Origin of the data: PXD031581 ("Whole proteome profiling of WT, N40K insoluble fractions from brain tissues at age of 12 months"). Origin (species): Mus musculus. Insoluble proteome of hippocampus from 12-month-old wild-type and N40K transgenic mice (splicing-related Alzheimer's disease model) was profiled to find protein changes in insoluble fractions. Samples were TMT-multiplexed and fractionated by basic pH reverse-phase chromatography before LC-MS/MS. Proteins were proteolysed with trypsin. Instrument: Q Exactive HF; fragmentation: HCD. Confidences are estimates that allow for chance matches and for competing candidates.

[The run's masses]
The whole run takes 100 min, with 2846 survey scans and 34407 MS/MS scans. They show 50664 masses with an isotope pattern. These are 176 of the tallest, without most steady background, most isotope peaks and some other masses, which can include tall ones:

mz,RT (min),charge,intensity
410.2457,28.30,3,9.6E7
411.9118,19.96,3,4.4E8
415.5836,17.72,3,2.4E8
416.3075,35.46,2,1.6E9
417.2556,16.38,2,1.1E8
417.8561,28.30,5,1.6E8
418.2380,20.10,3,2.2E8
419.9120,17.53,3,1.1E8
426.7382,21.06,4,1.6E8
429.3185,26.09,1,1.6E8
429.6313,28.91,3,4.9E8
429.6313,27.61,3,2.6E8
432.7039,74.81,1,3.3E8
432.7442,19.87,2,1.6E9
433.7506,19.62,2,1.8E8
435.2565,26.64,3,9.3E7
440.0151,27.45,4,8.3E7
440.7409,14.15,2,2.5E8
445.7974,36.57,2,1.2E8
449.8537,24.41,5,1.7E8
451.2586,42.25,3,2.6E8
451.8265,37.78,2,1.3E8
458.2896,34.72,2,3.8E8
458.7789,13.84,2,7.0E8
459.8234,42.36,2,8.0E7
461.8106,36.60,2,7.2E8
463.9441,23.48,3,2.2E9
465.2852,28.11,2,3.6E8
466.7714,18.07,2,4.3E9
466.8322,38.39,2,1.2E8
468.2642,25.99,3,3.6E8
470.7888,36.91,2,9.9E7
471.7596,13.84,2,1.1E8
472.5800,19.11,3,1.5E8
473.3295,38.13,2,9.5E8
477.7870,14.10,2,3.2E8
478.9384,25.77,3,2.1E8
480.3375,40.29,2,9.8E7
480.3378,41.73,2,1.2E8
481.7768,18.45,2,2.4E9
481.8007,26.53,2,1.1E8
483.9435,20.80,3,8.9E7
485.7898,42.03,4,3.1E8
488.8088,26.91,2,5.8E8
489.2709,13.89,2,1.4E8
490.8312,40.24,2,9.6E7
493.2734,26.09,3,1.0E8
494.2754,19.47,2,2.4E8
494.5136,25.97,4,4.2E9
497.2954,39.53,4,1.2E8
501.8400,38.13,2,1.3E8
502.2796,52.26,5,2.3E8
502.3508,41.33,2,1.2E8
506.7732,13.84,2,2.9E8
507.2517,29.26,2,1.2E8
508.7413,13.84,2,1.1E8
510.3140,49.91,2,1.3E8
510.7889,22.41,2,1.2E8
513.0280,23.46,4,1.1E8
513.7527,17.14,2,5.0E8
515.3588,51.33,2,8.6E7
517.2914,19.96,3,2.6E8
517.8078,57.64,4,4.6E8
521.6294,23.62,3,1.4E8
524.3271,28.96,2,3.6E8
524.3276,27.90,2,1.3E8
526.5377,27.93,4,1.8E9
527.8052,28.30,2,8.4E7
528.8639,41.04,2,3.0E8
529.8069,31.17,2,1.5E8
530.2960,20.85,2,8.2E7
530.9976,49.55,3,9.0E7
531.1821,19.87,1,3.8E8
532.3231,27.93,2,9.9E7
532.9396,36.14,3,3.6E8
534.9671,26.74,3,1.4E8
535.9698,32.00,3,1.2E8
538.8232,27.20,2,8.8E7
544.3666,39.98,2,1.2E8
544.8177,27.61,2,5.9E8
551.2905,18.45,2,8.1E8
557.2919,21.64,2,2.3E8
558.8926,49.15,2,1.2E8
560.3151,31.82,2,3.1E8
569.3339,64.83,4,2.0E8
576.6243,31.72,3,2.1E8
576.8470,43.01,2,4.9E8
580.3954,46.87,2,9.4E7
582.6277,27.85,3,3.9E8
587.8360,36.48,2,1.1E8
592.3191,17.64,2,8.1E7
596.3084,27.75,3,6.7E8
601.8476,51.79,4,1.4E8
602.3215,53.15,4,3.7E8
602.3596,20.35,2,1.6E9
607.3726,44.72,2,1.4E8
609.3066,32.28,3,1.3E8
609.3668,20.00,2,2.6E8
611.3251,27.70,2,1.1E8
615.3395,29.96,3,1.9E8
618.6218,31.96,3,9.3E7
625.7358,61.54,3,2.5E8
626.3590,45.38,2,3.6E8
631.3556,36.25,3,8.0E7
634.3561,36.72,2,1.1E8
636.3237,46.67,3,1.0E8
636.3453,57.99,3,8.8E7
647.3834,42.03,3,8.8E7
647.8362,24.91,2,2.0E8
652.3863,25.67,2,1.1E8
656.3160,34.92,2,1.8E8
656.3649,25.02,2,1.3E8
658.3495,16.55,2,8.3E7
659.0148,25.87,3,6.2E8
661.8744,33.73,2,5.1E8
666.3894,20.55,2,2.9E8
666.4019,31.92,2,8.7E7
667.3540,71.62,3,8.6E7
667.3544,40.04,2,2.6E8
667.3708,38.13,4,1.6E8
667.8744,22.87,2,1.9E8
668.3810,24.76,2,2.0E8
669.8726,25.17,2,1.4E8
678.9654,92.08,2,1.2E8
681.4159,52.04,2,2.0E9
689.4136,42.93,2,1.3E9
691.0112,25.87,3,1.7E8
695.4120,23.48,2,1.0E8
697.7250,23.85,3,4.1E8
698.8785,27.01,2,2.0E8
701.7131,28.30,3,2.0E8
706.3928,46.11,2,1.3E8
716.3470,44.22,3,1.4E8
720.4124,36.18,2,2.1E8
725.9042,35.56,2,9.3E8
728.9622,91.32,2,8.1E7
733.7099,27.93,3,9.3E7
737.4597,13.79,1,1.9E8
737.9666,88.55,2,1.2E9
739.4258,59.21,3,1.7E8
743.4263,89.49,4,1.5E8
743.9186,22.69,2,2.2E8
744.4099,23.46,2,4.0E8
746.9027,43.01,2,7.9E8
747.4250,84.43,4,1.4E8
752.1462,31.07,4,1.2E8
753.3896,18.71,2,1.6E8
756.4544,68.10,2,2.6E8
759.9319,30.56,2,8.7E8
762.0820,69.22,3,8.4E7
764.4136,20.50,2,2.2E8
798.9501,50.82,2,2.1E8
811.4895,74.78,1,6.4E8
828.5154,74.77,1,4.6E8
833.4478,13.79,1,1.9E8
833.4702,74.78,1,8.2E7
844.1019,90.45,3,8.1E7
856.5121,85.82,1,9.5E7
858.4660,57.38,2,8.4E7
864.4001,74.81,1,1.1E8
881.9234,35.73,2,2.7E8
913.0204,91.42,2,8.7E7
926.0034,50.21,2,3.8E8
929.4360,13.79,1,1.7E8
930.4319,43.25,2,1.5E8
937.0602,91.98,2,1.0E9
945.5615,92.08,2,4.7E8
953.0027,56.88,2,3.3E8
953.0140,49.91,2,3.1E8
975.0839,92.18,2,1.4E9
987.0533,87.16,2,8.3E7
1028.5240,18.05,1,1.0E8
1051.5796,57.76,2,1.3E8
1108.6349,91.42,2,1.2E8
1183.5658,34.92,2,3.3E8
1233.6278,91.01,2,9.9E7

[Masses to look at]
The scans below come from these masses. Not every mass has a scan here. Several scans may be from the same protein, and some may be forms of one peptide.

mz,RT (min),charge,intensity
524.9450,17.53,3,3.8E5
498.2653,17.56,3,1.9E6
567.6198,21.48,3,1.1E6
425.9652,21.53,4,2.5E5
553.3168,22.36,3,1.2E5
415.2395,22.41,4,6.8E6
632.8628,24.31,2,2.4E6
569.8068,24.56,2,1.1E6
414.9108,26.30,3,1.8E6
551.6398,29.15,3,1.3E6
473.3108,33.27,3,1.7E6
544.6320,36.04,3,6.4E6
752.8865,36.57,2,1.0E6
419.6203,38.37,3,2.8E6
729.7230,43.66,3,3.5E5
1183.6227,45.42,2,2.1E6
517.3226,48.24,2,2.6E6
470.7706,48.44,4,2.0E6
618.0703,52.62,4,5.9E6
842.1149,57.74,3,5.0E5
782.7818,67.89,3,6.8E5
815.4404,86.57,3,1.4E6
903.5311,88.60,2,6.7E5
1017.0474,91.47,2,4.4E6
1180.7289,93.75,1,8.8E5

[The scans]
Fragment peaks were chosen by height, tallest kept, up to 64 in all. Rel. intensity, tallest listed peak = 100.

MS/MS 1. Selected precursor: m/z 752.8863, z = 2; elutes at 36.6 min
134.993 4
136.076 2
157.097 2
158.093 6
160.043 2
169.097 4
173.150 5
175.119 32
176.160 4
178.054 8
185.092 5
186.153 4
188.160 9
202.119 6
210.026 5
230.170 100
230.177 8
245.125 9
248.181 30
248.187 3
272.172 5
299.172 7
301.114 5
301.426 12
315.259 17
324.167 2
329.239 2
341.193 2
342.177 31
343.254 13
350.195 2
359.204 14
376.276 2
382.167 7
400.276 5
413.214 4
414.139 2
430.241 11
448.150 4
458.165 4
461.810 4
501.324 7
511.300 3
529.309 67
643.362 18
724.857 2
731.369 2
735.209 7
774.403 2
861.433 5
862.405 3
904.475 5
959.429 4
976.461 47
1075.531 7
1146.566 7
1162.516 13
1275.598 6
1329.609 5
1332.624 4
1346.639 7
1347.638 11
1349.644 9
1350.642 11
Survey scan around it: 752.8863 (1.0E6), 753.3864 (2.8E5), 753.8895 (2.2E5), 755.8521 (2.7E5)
Suggested sequence: [TMT6plex]-IGENMSDVAPSR
Probability correct: 99%
Source protein: Gamma-tubulin complex component 6 (Tubgcp6, G5E8P0)
Labelled peaks: 230.170: intact tag, 976.461: b(7), 175.119: y(1), 342.177: y(3)-NH3, 643.362: b(4), 315.259: a(1), 359.204: y(3), 1162.516: y(11), 343.254: b(1), 430.241: y(4), 245.125: y(2)-NH3, 1075.531: b(8), 1146.566: b(9), 501.324: a(3), 158.093: y(1)-NH3, 861.433: b(6), 400.276: b(2), 185.092: internal PS, 301.114: internal GEN, 959.429: b(7)-NH3, 413.214: y(4)-NH3, 169.097: internal AP, 448.150: internal NMSD, 862.405: y(8), 157.097: internal PS-CO, 731.369: y(7), 774.403: b(5), 341.193: y(3)-H2O

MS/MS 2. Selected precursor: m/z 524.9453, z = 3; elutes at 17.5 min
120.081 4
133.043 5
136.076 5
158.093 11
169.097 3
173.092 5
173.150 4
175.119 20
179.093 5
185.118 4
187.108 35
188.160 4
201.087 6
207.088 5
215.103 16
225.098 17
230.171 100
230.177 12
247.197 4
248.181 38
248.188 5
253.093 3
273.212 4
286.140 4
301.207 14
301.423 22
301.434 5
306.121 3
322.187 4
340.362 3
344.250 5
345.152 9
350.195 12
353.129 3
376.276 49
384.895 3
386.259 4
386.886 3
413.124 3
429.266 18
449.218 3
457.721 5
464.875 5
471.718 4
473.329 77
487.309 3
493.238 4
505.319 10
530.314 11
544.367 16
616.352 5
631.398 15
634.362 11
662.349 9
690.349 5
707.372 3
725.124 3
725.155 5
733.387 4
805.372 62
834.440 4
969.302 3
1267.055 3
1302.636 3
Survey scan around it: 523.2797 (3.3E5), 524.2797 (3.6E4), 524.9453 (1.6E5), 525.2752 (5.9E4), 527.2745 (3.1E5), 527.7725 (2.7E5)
Suggested sequence: [TMT6plex]-AQTC[Carbamidomethyl]DHSAPK[TMT6plex]
Probability correct: 99%
Source protein: PX domain-containing protein kinase-like protein (Pxk, Q8BX57)
Labelled peaks: 230.171: intact tag, 473.329: y(2), 805.372: b(5), 376.276: y(1), 429.266: b(2), 544.367: y(3), 631.398: y(4), 301.207: b(1), 530.314: b(3), 662.349: a(4), 133.043: imm. C(cam), 690.349: b(4), 273.212: a(1), 471.718: b(6)++, 413.124: internal C[Carbamidomethyl]DH

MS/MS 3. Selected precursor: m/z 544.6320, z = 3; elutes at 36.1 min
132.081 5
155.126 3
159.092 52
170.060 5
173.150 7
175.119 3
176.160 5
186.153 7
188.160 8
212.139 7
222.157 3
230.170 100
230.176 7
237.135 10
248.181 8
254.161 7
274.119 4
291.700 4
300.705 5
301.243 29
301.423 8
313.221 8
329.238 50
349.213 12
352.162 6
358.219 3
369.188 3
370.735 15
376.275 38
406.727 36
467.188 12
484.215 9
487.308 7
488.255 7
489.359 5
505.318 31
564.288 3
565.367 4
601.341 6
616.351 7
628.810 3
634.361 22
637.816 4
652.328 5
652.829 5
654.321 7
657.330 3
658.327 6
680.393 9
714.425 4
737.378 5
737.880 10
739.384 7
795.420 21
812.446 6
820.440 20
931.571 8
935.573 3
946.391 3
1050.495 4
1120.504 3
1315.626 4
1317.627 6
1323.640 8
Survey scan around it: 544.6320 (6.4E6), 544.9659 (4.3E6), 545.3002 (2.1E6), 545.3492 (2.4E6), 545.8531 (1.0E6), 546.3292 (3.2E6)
Suggested sequence: [TMT6plex]-VPRDDWEEK[TMT6plex]
Probability correct: 99%
Source protein: Matrin-3 (Matr3, Q8K310)
Labelled peaks: 230.170: intact tag, 159.092: imm. W, 329.238: b(1), 376.275: y(1), 406.727: b(5)++, 505.318: y(2), 301.243: a(1), 634.361: y(3), 795.420: b(5)-NH3, 820.440: y(4), 349.213: b(4)++, 484.215: internal PRDD, 680.393: b(4)-NH3, 254.161: internal PR, 487.308: y(2)-H2O, 616.351: y(3)-H2O, 812.446: b(5), 652.829: y(8)++ isotope, 652.328: y(8)++, 291.700: b(3)++, 565.367: b(3)-NH3, 1050.495: y(6), 369.188: internal PRD, 628.810: b(8)++, 564.288: b(7)++

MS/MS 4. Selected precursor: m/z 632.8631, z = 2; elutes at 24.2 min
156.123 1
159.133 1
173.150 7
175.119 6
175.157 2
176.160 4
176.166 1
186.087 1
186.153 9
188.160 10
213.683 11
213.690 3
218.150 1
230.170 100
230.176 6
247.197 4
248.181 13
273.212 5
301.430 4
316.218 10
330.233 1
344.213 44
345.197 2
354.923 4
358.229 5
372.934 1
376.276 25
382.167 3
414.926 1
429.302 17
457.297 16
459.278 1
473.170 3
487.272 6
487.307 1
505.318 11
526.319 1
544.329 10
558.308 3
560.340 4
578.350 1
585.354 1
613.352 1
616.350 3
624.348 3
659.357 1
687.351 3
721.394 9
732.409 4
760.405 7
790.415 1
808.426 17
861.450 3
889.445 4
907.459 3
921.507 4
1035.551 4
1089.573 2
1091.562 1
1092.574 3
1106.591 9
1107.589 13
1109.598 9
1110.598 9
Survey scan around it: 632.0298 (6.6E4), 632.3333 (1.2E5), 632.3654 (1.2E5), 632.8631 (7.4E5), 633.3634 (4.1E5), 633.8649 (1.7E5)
Suggested sequence: [TMT6plex]-NISSEEK[TMT6plex]
Probability correct: 99%
Source protein: Neural cell adhesion molecule 1 (Ncam1, P13595)
Labelled peaks: 230.170: intact tag, 344.213: b(1), 376.276: y(1), 429.302: a(2), 808.426: y(5), 457.297: b(2), 505.318: y(2), 316.218: a(1), 544.329: b(3), 721.394: y(4), 760.405: b(5), 921.507: y(6), 889.445: b(6), 732.409: a(5), 624.348: prec-NH3++, 616.350: y(3)-H2O, 861.450: a(6), 613.352: b(4)-H2O, 790.415: y(5)-H2O, 526.319: b(3)-H2O, 487.307: y(2)-H2O

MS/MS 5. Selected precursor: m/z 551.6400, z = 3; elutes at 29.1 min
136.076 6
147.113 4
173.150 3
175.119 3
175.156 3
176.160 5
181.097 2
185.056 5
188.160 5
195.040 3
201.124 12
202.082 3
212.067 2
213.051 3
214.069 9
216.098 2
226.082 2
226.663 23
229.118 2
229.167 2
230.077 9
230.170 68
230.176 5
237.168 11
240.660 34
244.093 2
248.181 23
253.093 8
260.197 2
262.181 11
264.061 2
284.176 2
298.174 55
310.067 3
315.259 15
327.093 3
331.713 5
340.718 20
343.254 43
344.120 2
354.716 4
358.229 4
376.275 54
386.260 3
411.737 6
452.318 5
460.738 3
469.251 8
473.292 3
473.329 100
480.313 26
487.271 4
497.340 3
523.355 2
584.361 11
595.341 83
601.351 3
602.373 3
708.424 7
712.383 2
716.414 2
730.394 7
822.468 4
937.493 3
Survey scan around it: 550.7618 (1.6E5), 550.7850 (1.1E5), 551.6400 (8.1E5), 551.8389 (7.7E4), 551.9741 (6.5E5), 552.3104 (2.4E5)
Suggested sequence: [TMT6plex]-IHDINDNEPK[TMT6plex]
Probability correct: 99%
Source protein: Cadherin-9 (Cdh9, P70407)
Labelled peaks: 473.329: y(2), 595.341: b(3), 230.170: intact tag, 298.174: b(3)++, 376.275: y(1), 343.254: b(1), 240.660: b(2)++, 480.313: b(2), 315.259: a(1), 201.124: internal DI-CO, 584.361: y(3)-H2O, 237.168: y(2)++, 230.077: internal ND, 253.093: internal HD, 469.251: b(6)++, 708.424: b(4), 411.737: b(5)++, 452.318: a(2), 354.716: b(4)++, 822.468: b(5), 602.373: y(3), 937.493: b(6), 202.082: internal ND-CO, 460.738: b(6)-NH3++, 226.082: internal NE-H2O, 344.120: internal NDN, 716.414: y(4), 229.118: internal DI, 244.093: internal NE, 216.098: internal NE-CO

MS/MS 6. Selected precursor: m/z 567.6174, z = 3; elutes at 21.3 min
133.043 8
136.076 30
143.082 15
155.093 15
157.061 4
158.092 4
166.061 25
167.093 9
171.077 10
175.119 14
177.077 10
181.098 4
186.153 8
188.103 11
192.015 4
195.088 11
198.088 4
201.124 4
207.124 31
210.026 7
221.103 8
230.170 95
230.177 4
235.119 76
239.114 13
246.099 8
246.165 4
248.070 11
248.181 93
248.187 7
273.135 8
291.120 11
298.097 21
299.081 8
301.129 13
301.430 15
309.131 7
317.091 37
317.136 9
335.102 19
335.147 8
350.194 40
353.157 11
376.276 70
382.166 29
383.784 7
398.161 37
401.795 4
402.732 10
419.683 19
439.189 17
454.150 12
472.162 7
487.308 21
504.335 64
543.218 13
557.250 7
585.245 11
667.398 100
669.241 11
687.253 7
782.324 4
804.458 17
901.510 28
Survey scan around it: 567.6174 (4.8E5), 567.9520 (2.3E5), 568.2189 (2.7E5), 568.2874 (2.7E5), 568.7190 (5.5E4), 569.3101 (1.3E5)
Suggested sequence: NTHC[Carbamidomethyl]SSLPHYQK[TMT6plex]
Probability correct: 99%
Source protein: Matrin-3 (Matr3, Q8K310)
Labelled peaks: 667.398: y(3), 230.170: intact tag, 376.276: y(1), 504.335: y(2), 317.091: internal C[Carbamidomethyl]SS-H2O, 136.076: imm. Y, 901.510: y(5), 487.308: y(2)-NH3, 335.102: internal C[Carbamidomethyl]SS, 804.458: y(4), 188.103: a(2), 669.241: b(6)-H2O, 353.157: b(3), 402.732: y(4)++, 335.147: b(3)-H2O, 133.043: imm. C(cam), 687.253: b(6), 472.162: internal HC[Carbamidomethyl]SS, 198.088: b(2)-H2O, 782.324: b(7)-H2O

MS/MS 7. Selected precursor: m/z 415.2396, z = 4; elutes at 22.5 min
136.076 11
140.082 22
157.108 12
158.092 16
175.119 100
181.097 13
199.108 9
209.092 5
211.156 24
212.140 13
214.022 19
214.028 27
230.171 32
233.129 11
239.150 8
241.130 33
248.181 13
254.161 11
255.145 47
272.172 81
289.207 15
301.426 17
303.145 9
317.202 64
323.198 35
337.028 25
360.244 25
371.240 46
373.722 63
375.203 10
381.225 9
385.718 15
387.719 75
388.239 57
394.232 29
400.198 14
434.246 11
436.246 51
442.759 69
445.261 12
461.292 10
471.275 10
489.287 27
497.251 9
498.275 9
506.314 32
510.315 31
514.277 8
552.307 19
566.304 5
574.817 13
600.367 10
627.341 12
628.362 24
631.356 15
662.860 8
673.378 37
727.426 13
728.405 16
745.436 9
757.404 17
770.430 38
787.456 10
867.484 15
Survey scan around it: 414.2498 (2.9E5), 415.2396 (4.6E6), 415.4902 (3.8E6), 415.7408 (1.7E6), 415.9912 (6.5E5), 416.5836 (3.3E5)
Suggested sequence: [TMT6plex]-SATREPPYRVPR
Probability correct: 99%
Source protein: Matrin-3 (Matr3, Q8K310)
Labelled peaks: 175.119: y(1), 272.172: y(2), 387.719: b(5)++, 442.759: y(7)++, 317.202: b(1), 388.239: b(2), 436.246: b(6)++, 255.145: y(2)-NH3, 371.240: y(3), 770.430: y(6)-NH3, 673.378: y(5)-NH3, 323.198: b(4)++, 230.171: intact tag, 510.315: y(4)-NH3, 394.232: y(6)++, 489.287: b(3), 360.244: a(2), 628.362: b(4)-NH3, 757.404: b(5)-NH3, 158.092: y(1)-NH3, 867.484: y(7)-NH3, 385.718: y(6)-NH3++, 289.207: a(1), 627.341: y(10)-NH3++, 157.108: y(1)-H2O, 136.076: imm. Y, 254.161: y(2)-H2O, 434.246: y(7)-NH3++, 787.456: y(6), 471.275: b(3)-H2O, 461.292: a(3), 498.275: y(8)-H2O++, 662.860: y(11)-NH3++, 514.277: internal PPYR, 566.304: b(8)++

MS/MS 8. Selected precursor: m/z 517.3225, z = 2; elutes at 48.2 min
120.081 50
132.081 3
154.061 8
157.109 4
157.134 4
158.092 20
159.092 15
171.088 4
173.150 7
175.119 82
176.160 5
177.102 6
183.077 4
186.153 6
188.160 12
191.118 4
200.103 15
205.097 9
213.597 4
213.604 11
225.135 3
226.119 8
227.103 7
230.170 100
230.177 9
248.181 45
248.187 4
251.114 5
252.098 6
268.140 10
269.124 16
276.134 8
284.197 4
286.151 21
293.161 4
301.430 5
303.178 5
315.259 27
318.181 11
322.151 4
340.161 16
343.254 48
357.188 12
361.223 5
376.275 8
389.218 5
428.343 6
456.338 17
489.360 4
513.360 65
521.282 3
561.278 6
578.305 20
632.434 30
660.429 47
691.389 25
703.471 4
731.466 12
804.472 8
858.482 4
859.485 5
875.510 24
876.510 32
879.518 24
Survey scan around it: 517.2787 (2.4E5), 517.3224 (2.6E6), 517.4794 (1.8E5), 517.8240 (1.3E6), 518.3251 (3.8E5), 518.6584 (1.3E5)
Suggested sequence: [TMT6plex]-LIGFAQR
Probability correct: 99%
Source protein: H(+)/Cl(-) exchange transporter 4 (Clcn4, Q61418)
Labelled peaks: 230.170: intact tag, 175.119: y(1), 513.360: b(3), 120.081: imm. F, 343.254: b(1), 660.429: b(4), 632.434: a(4), 315.259: a(1), 691.389: y(6), 286.151: y(2)-NH3, 578.305: y(5), 158.092: y(1)-NH3, 456.338: b(2), 200.103: internal AQ, 731.466: b(5), 357.188: y(3)-NH3, 318.181: internal IGF, 205.097: internal GF, 276.134: internal GFA, 428.343: a(2), 561.278: y(5)-NH3, 177.102: internal GF-CO, 303.178: y(2), 389.218: internal IGFA, 703.471: a(5), 157.109: y(1)-H2O, 521.282: y(4)

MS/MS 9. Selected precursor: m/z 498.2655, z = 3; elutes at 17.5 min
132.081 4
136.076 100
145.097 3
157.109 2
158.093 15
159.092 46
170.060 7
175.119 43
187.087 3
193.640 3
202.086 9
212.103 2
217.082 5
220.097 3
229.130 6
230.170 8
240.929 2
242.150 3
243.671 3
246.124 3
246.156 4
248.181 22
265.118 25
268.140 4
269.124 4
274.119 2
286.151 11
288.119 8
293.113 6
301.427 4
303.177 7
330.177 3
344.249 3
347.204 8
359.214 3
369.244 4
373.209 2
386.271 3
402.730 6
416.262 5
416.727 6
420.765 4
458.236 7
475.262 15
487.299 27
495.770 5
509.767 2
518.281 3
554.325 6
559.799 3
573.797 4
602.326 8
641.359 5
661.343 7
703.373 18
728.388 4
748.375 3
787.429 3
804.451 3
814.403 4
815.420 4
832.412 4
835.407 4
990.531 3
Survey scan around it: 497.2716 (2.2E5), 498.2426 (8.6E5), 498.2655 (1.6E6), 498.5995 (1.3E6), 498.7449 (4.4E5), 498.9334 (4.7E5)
Suggested sequence: [TMT6plex]-RQGSSSWQTAR
Probability correct: 99%
Source protein: Contactin-2 (Cntn2, Q61330)
Labelled peaks: 159.092: imm. W, 175.119: y(1), 158.093: y(1)-NH3, 475.262: y(4), 347.204: y(3), 230.170: intact tag, 458.236: y(4)-NH3, 661.343: y(5), 416.727: b(6)++, 554.325: b(3)-NH3, 229.130: y(2)-NH3, 641.359: b(4)-NH3, 815.420: b(6)-NH3, 246.156: y(2), 835.407: y(7), 573.797: b(8)++, 728.388: b(5)-NH3, 748.375: y(6), 386.271: b(1), 193.640: b(1)++, 330.177: y(3)-NH3, 157.109: y(1)-H2O, 509.767: b(7)++, 373.209: b(5)++

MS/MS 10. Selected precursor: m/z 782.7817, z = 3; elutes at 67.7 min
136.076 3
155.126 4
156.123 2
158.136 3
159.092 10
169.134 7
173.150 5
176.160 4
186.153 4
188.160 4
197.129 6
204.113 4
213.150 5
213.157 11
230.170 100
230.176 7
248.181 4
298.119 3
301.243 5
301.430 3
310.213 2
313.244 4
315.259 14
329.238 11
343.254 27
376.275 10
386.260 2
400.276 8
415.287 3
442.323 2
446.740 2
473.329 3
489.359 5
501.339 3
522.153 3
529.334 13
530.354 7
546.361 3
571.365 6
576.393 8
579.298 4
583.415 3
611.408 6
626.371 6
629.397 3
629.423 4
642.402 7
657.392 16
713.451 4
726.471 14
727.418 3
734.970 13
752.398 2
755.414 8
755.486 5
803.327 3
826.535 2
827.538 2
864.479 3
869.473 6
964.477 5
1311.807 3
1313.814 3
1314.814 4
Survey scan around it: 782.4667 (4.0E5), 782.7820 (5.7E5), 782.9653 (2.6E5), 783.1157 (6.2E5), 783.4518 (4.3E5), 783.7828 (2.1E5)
Suggested sequence: [TMT6plex]-LWQPDAC[Carbamidomethyl]YK[TMT6plex]PVGK[TMT6plex]P
Probability correct: 99%
Source protein: Anillin (Anln, Q8K298)
Labelled peaks: 230.170: intact tag, 343.254: b(1), 657.392: b(3), 726.471: y(5), 315.259: a(1), 529.334: b(2), 159.092: imm. W, 530.354: y(3), 869.473: b(5), 611.408: y(4)-H2O, 964.477: internal PDAC[Carbamidomethyl]YK[TMT6plex], 629.423: y(4), 473.329: y(2), 136.076: imm. Y, 629.397: a(3), 501.339: a(2), 752.398: internal AC[Carbamidomethyl]YK[TMT6plex]

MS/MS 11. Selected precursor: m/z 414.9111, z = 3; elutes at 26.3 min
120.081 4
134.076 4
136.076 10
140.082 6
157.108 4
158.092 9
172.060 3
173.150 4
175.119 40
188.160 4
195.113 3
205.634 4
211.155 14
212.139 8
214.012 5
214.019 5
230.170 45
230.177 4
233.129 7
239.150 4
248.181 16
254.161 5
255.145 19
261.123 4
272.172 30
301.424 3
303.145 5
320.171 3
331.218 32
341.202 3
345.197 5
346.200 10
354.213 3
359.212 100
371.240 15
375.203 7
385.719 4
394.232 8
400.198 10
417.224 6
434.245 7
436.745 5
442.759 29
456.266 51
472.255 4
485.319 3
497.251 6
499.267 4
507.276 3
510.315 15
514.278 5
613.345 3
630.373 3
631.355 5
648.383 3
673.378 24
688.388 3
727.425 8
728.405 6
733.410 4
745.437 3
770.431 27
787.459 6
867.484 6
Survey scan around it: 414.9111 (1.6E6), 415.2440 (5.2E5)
Against scan 7, this peptide measures about 415.22 Da lighter. The peaks in common include scan 7's y(1), y(2), y(3), y(6), y(6)++ and y(7)++.
Suggested sequence: [TMT6plex]-EPPYRVPR
Probability correct: 99%
Source protein: Matrin-3 (Matr3, Q8K310)
Labelled peaks: 359.212: b(1), 456.266: b(2), 230.170: intact tag, 175.119: y(1), 331.218: a(1), 272.172: y(2), 442.759: y(7)++, 770.431: y(6)-NH3, 673.378: y(5)-NH3, 255.145: y(2)-NH3, 510.315: y(4)-NH3, 371.240: y(3), 136.076: imm. Y, 158.092: y(1)-NH3, 394.232: y(6)++, 233.129: internal PY-CO, 434.245: y(7)-NH3++, 417.224: internal PYR, 867.484: y(7)-NH3, 787.459: y(6), 436.745: b(5)++, 514.278: internal PPYR, 254.161: y(2)-H2O, 385.719: y(6)-NH3++, 157.108: y(1)-H2O, 261.123: internal PY, 320.171: internal YR, 613.345: internal PPYRV, 354.213: y(3)-NH3, 195.113: internal PP

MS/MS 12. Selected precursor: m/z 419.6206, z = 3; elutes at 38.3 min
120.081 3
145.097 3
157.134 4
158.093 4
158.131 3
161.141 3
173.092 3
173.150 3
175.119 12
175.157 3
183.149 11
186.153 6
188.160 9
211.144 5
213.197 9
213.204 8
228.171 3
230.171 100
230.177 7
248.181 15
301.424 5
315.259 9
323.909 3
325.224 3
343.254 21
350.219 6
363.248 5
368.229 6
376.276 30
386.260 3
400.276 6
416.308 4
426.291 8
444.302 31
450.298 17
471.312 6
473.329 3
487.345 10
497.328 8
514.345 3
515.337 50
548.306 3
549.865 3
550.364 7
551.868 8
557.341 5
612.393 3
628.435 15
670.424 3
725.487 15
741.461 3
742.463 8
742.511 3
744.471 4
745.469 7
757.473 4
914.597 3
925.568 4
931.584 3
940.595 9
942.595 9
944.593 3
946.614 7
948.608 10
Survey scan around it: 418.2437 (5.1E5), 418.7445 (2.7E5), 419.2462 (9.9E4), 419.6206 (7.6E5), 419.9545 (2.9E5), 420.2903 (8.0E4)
Suggested sequence: [TMT6plex]-LTAPLRK[TMT6plex]
Probability correct: 95%
Source protein: Tetratricopeptide repeat, ankyrin repeat and coiled-coil containing 2 (Tanc2, A0A140LJD2)
Labelled peaks: 230.171: intact tag, 515.337: b(3), 444.302: b(2), 376.276: y(1), 343.254: b(1), 628.435: y(3)-NH3, 487.345: a(3), 315.259: a(1), 426.291: b(2)-H2O, 497.328: b(3)-H2O, 363.248: y(4)-NH3++, 416.308: a(2), 612.393: b(4), 914.597: y(6), 742.511: y(4)

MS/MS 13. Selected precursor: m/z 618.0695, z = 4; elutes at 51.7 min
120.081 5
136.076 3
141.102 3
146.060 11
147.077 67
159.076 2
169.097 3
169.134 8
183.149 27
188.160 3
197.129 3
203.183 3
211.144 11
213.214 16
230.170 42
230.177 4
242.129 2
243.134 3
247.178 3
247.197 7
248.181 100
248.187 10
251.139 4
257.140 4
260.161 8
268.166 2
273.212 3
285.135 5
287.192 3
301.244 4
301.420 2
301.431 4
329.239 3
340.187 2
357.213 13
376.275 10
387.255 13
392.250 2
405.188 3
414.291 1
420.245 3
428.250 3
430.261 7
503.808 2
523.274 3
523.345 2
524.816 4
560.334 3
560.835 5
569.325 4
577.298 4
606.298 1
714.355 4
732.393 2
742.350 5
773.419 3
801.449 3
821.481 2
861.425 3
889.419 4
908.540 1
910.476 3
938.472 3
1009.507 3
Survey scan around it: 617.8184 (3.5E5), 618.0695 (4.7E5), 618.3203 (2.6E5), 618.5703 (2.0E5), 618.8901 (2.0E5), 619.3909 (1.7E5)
Suggested sequence: not identified

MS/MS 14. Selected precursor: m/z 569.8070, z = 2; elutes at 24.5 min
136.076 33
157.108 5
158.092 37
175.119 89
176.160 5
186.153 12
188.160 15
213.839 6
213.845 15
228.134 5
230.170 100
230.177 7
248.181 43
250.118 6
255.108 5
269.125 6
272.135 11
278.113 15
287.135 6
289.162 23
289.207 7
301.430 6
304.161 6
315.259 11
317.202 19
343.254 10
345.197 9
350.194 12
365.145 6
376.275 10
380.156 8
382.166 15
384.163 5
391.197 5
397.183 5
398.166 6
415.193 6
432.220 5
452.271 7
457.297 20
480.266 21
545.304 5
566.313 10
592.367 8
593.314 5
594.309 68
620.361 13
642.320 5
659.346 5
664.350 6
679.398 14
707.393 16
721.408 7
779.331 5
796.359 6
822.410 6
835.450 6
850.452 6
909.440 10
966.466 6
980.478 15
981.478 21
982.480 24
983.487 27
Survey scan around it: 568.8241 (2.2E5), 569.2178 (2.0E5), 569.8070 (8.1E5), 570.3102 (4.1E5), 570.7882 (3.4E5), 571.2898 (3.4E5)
Suggested sequence: [TMT6plex]-SYNLQER
Probability correct: 99%
Source protein: Anion exchange protein 2 (Slc4a2, P13808)
Labelled peaks: 230.170: intact tag, 175.119: y(1), 594.309: b(3), 158.092: y(1)-NH3, 136.076: imm. Y, 480.266: b(2), 317.202: b(1), 707.393: b(4), 679.398: a(4), 566.313: a(3), 452.271: a(2), 289.207: a(1), 835.450: b(5), 415.193: y(3)-NH3, 304.161: y(2), 822.410: y(6), 287.135: y(2)-NH3, 432.220: y(3), 391.197: internal YNL, 659.346: y(5), 157.108: y(1)-H2O, 642.320: y(5)-NH3, 545.304: y(4)

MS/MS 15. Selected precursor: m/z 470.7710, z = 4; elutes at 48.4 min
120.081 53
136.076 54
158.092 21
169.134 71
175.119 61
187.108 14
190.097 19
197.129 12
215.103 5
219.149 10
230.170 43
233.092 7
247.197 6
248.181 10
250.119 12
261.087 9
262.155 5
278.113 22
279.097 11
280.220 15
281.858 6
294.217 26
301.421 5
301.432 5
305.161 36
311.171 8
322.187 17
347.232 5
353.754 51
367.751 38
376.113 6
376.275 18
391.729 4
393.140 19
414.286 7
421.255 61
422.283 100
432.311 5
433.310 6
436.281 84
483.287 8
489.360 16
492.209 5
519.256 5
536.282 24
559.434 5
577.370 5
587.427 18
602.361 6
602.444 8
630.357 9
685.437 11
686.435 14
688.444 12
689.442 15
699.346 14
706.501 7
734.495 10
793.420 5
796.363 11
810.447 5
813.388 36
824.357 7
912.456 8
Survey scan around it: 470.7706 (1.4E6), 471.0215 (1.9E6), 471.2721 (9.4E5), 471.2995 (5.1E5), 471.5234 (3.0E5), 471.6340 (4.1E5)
Suggested sequence: [TMT6plex]-K[TMT6plex]FHPVNYDVFR
Probability correct: 99%
Source protein: Rho GTPase-activating protein 5 (Arhgap5, P97393)
Labelled peaks: 436.281: b(3)++, 169.134: internal PV-CO, 421.255: y(3), 175.119: y(1), 136.076: imm. Y, 120.081: imm. F, 230.170: intact tag, 367.751: b(2)++, 305.161: y(2)-NH3, 813.388: y(6), 294.217: b(1)++, 536.282: y(4), 278.113: internal NY, 158.092: y(1)-NH3, 393.140: internal NYD, 587.427: b(1), 322.187: y(2), 699.346: y(5), 187.108: internal DV-CO, 197.129: internal PV, 250.119: internal NY-CO, 279.097: internal YD, 796.363: y(6)-NH3, 734.495: b(2), 311.171: internal PVN, 912.456: y(7), 706.501: a(2), 492.209: internal VNYD, 519.256: y(4)-NH3, 559.434: a(1), 215.103: internal DV

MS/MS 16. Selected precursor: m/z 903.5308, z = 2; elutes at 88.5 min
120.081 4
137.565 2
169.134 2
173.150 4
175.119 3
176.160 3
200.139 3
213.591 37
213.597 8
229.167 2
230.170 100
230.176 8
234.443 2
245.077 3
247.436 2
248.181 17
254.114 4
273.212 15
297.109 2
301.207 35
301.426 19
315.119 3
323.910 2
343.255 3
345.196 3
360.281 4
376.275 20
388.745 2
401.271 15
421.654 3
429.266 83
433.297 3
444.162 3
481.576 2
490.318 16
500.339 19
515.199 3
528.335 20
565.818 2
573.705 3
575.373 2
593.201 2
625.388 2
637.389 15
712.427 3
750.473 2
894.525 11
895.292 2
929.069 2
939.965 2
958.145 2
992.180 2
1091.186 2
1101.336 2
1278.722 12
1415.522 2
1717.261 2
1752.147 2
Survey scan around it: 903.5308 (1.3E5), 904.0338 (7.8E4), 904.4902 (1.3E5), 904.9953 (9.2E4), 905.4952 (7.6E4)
Suggested sequence: [TMT6plex]-AQVPSSLGSLFNK[TMT6plex]
Probability correct: 99%
Source protein: Armadillo repeat-containing X-linked protein 3 (Armcx3, Q8BHS6)
Labelled peaks: 230.170: intact tag, 429.266: b(2), 301.207: b(1), 528.335: b(3), 376.275: y(1), 500.339: a(3), 490.318: y(2), 273.212: a(1), 401.271: a(2), 637.389: y(3), 1278.722: y(10), 894.525: y(6), 120.081: imm. F, 712.427: b(5), 625.388: b(4), 750.473: y(4)

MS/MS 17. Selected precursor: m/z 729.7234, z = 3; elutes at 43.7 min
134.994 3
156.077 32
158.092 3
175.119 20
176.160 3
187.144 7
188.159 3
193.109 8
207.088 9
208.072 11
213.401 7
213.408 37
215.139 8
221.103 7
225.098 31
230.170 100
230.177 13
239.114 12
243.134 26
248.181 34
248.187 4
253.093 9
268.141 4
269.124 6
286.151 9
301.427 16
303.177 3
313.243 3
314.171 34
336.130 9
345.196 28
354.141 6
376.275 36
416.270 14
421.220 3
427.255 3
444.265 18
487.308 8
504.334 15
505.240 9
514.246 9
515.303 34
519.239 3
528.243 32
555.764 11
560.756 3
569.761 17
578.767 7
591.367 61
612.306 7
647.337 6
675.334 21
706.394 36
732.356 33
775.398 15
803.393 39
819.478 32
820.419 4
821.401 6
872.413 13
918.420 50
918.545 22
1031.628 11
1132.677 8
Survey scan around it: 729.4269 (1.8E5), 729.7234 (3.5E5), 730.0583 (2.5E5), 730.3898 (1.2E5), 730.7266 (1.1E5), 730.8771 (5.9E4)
Suggested sequence: [TMT6plex]-DVAC[Carbamidomethyl]GAN[Deamidated]HTLVLDSQK[TMT6plex]
Probability correct: 99%
Source protein: Protein RCC2 (Rcc2, Q8BK67)
Labelled peaks: 230.170: intact tag, 591.367: y(3), 918.420: b(7), 803.393: b(6), 376.275: y(1), 706.394: y(4), 515.303: b(3), 732.356: b(5), 819.478: y(5), 528.243: b(8)++, 225.098: internal N[Deamidated]H-CO, 345.196: b(1), 918.545: y(6), 675.334: b(4), 444.265: b(2), 569.761: b(9)-H2O++, 504.334: y(2), 775.398: a(6), 416.270: a(2), 239.114: internal HT, 1031.628: y(7), 253.093: internal N[Deamidated]H, 336.130: internal N[Deamidated]HT-H2O, 215.139: internal TL, 487.308: a(3), 1132.677: y(8), 187.144: internal TL-CO, 578.767: b(9)++, 221.103: internal HT-H2O, 354.141: internal N[Deamidated]HT, 647.337: a(4), 519.239: b(8)-H2O++

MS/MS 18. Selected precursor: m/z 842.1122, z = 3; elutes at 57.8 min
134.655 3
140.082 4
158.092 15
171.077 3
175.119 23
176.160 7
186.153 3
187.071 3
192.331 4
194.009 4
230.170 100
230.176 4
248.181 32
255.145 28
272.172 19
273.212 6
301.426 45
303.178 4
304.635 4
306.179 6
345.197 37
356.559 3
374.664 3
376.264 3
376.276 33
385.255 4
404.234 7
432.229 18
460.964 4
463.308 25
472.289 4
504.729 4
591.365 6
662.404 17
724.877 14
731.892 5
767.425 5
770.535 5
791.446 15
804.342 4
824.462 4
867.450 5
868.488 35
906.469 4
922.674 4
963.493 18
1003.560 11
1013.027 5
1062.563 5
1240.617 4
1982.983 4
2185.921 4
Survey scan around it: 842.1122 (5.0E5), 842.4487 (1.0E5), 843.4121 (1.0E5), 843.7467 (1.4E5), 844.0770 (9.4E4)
Suggested sequence: unassigned

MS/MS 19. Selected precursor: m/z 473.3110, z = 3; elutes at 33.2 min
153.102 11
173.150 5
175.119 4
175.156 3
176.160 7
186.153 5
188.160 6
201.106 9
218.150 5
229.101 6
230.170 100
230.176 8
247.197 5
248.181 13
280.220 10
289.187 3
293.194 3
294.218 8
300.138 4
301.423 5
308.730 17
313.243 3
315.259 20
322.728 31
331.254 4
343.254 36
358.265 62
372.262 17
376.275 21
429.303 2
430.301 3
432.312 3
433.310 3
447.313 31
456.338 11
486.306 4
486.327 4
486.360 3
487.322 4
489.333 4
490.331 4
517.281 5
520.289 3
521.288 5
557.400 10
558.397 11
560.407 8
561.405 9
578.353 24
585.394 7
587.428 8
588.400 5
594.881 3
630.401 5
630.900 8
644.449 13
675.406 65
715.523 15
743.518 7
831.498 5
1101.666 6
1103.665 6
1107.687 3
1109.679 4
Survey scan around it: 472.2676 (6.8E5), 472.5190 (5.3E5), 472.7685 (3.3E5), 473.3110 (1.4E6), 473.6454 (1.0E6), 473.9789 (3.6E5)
Suggested sequence: [TMT6plex]-K[TMT6plex]GVPMAK[TMT6plex]
Probability correct: 99%
Source protein: Small ribosomal subunit protein mS35 (Mrps35, Q8BJZ4)
Labelled peaks: 230.170: intact tag, 675.406: y(4), 358.265: y(1)-H2O, 447.313: y(2), 322.728: b(2)++, 578.353: y(3), 376.275: y(1), 372.262: b(3)++, 715.523: a(3), 644.449: b(2), 294.218: b(1)++, 587.428: b(1), 743.518: b(3), 831.498: y(6), 486.306: b(5)++, 300.138: internal PMA, 429.303: y(2)-H2O

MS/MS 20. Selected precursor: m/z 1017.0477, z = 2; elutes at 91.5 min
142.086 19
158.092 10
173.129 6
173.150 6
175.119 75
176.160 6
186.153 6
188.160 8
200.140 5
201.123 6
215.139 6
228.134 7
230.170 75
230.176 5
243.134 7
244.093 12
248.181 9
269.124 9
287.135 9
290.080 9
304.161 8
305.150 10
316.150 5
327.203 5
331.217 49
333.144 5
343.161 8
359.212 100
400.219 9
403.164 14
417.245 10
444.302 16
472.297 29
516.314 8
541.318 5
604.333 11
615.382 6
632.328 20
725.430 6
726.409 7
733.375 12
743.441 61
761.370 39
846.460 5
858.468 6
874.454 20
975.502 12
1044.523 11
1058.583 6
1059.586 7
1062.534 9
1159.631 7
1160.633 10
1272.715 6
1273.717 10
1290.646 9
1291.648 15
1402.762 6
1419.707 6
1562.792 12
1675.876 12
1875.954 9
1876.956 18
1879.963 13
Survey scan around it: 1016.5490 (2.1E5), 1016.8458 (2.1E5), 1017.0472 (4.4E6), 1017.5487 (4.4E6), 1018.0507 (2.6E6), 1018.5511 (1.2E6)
Suggested sequence: [TMT6plex]-EIC[Carbamidomethyl]ELTSIDQVVLER
Probability correct: 99%
Source protein: Unconventional myosin-Ib (Myo1b, P46735)
Labelled peaks: 359.212: b(1), 230.170: intact tag, 175.119: y(1), 743.441: y(6), 331.217: a(1), 761.370: b(4), 472.297: b(2), 874.454: b(5), 632.328: b(3), 444.302: a(2), 403.164: internal IC[Carbamidomethyl]E, 244.093: internal DQ, 733.375: a(4), 975.502: b(6), 1044.523: b(7)-H2O, 604.333: a(3), 417.245: y(3), 158.092: y(1)-NH3, 290.080: internal C[Carbamidomethyl]E, 400.219: y(3)-NH3, 1062.534: b(7), 287.135: y(2)-NH3, 1290.646: b(9), 516.314: y(4), 304.161: y(2), 343.161: internal DQV, 1059.586: y(9) isotope, 243.134: internal EL, 228.134: internal QV, 726.409: y(6)-NH3, 1159.631: y(10), 725.430: y(6)-H2O, 1272.715: y(11), 215.139: internal LT, 1058.583: y(9), 615.382: y(5), 858.468: y(7), 201.123: internal SI, 173.129: internal SI-CO, 327.203: internal QVV, 316.150: internal SID, 200.140: internal QV-CO, 846.460: a(5)

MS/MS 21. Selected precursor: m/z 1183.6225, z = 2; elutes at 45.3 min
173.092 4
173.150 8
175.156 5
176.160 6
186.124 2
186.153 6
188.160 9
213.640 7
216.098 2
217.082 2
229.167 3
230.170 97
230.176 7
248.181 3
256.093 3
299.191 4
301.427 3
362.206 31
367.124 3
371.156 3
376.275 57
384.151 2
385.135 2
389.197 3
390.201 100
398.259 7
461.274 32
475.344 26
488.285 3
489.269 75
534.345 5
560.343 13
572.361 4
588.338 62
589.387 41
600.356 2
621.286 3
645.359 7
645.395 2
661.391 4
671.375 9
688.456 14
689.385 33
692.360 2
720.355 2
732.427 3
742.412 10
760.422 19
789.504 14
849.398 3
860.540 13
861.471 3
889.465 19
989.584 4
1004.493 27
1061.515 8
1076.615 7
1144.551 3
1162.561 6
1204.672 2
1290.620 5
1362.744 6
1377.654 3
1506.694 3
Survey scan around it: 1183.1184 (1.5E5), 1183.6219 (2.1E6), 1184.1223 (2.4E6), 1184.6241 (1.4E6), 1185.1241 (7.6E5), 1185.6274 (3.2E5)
Suggested sequence: [TMT6plex]-C[Carbamidomethyl]VVTAEDGTQSEATVNVK[TMT6plex]
Probability correct: 99%
Source protein: Neural cell adhesion molecule 1 (Ncam1, P13595)
Labelled peaks: 390.201: b(1), 230.170: intact tag, 489.269: b(2), 588.338: b(3), 376.275: y(1), 589.387: y(3), 689.385: b(4), 461.274: a(2), 362.206: a(1), 1004.493: b(7), 475.344: y(2), 889.465: b(6), 760.422: b(5), 789.504: y(5), 688.456: y(4), 560.343: a(3), 860.540: y(6), 742.412: b(5)-H2O, 671.375: b(4)-H2O, 1061.515: b(8), 1076.615: y(8), 1162.561: b(9), 1362.744: y(11), 1290.620: b(10), 989.584: y(7), 661.391: a(4), 173.092: internal TA, 572.361: y(3)-NH3, 1377.654: b(11), 1506.694: b(12), 732.427: a(5), 861.471: a(6), 1144.551: b(9)-H2O, 216.098: internal QS, 217.082: internal SE, 1204.672: y(9)

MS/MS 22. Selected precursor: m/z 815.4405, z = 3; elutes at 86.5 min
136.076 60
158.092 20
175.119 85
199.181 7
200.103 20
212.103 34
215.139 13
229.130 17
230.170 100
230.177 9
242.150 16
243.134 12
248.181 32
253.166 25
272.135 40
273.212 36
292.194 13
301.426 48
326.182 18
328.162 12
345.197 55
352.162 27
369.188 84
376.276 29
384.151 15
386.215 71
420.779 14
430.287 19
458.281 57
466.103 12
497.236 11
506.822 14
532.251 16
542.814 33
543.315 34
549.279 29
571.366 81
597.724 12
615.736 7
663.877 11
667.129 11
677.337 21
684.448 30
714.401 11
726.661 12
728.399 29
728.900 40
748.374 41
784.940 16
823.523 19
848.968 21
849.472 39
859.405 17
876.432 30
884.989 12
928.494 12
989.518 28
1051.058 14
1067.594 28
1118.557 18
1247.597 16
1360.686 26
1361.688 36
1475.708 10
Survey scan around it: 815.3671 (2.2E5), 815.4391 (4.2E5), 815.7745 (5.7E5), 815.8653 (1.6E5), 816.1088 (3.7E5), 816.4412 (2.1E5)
Suggested sequence: [TMT6plex]-DIILREDLEELQAQYPNR
Probability correct: 99%
Source protein: NADH-cytochrome b5 reductase 1 (Cyb5r1, Q9DB73)
Labelled peaks: 230.170: intact tag, 175.119: y(1), 369.188: y(3)-NH3, 571.366: b(3), 386.215: y(3), 136.076: imm. Y, 458.281: b(2), 345.197: b(1), 748.374: y(6), 272.135: y(2)-NH3, 728.900: b(10)++ isotope, 849.472: b(12)++ isotope, 1361.688: y(11) isotope, 212.103: internal PN, 543.315: b(7)++ isotope, 542.814: b(7)++, 876.432: y(7), 684.448: b(4), 549.279: y(4), 728.399: b(10)++, 1067.594: b(7)-NH3, 989.518: y(8), 1360.686: y(11), 848.968: b(12)++, 677.337: y(5), 158.092: y(1)-NH3, 200.103: internal QA, 430.287: a(2), 823.523: b(5)-NH3, 1118.557: y(9), 859.405: y(7)-NH3, 784.940: b(11)++, 1247.597: y(10), 532.251: y(4)-NH3, 242.150: internal LQ, 420.779: b(5)++, 215.139: internal LE-CO, 243.134: internal LE, 328.162: internal QAQ, 663.877: b(9)++, 1475.708: y(12)

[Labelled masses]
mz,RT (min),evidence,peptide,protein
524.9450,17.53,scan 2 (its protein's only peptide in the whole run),[TMT6plex]-AQTC[Carbamidomethyl]DHSAPK[TMT6plex],Pxk (rests on one peptide)
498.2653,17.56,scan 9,[TMT6plex]-RQGSSSWQTAR,Cntn2
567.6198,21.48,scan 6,NTHC[Carbamidomethyl]SSLPHYQK[TMT6plex],Matr3
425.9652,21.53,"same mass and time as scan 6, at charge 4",NTHC[Carbamidomethyl]SSLPHYQK[TMT6plex],Matr3
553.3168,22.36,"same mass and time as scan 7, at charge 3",[TMT6plex]-SATREPPYRVPR,Matr3
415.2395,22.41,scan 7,[TMT6plex]-SATREPPYRVPR,Matr3
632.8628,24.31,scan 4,[TMT6plex]-NISSEEK[TMT6plex],Ncam1
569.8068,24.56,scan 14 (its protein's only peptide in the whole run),[TMT6plex]-SYNLQER,Slc4a2 (rests on one peptide)
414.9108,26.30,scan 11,[TMT6plex]-EPPYRVPR,Matr3
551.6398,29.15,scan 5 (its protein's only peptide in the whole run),[TMT6plex]-IHDINDNEPK[TMT6plex],Cdh9 (rests on one peptide)
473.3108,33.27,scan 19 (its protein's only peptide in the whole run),[TMT6plex]-K[TMT6plex]GVPMAK[TMT6plex],Mrps35 (rests on one peptide)
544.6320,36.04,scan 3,[TMT6plex]-VPRDDWEEK[TMT6plex],Matr3
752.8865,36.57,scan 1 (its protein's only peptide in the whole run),[TMT6plex]-IGENMSDVAPSR,Tubgcp6 (rests on one peptide)
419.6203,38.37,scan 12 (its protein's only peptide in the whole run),[TMT6plex]-LTAPLRK[TMT6plex],Tanc2 (rests on one peptide)
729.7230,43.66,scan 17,[TMT6plex]-DVAC[Carbamidomethyl]GAN[Deamidated]HTLVLDSQK[TMT6plex],Rcc2
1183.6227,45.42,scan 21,[TMT6plex]-C[Carbamidomethyl]VVTAEDGTQSEATVNVK[TMT6plex],Ncam1
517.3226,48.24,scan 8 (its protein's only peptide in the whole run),[TMT6plex]-LIGFAQR,Clcn4 (rests on one peptide)
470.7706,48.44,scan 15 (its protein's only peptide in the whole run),[TMT6plex]-K[TMT6plex]FHPVNYDVFR,Arhgap5 (rests on one peptide)
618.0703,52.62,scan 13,not assigned,-
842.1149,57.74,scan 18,not assigned,-
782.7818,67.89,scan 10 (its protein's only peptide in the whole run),[TMT6plex]-LWQPDAC[Carbamidomethyl]YK[TMT6plex]PVGK[TMT6plex]P,Anln (rests on one peptide)
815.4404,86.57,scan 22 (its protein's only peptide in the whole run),[TMT6plex]-DIILREDLEELQAQYPNR,Cyb5r1 (rests on one peptide)
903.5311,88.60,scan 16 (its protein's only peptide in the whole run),[TMT6plex]-AQVPSSLGSLFNK[TMT6plex],Armcx3 (rests on one peptide)
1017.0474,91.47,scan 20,[TMT6plex]-EIC[Carbamidomethyl]ELTSIDQVVLER,Myo1b
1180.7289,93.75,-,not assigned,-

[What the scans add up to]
- Scans 3, 6, 7 and 11: 4 peptides of Matrin-3 (Matr3, Q8K310). These scans cover residues 164-181 and 817-828 of its 846 residues.
- Scans 4 and 21: 2 peptides of Neural cell adhesion molecule 1 (Ncam1, P13595). These scans cover residues 96-113 and 348-354 of its 1115 residues.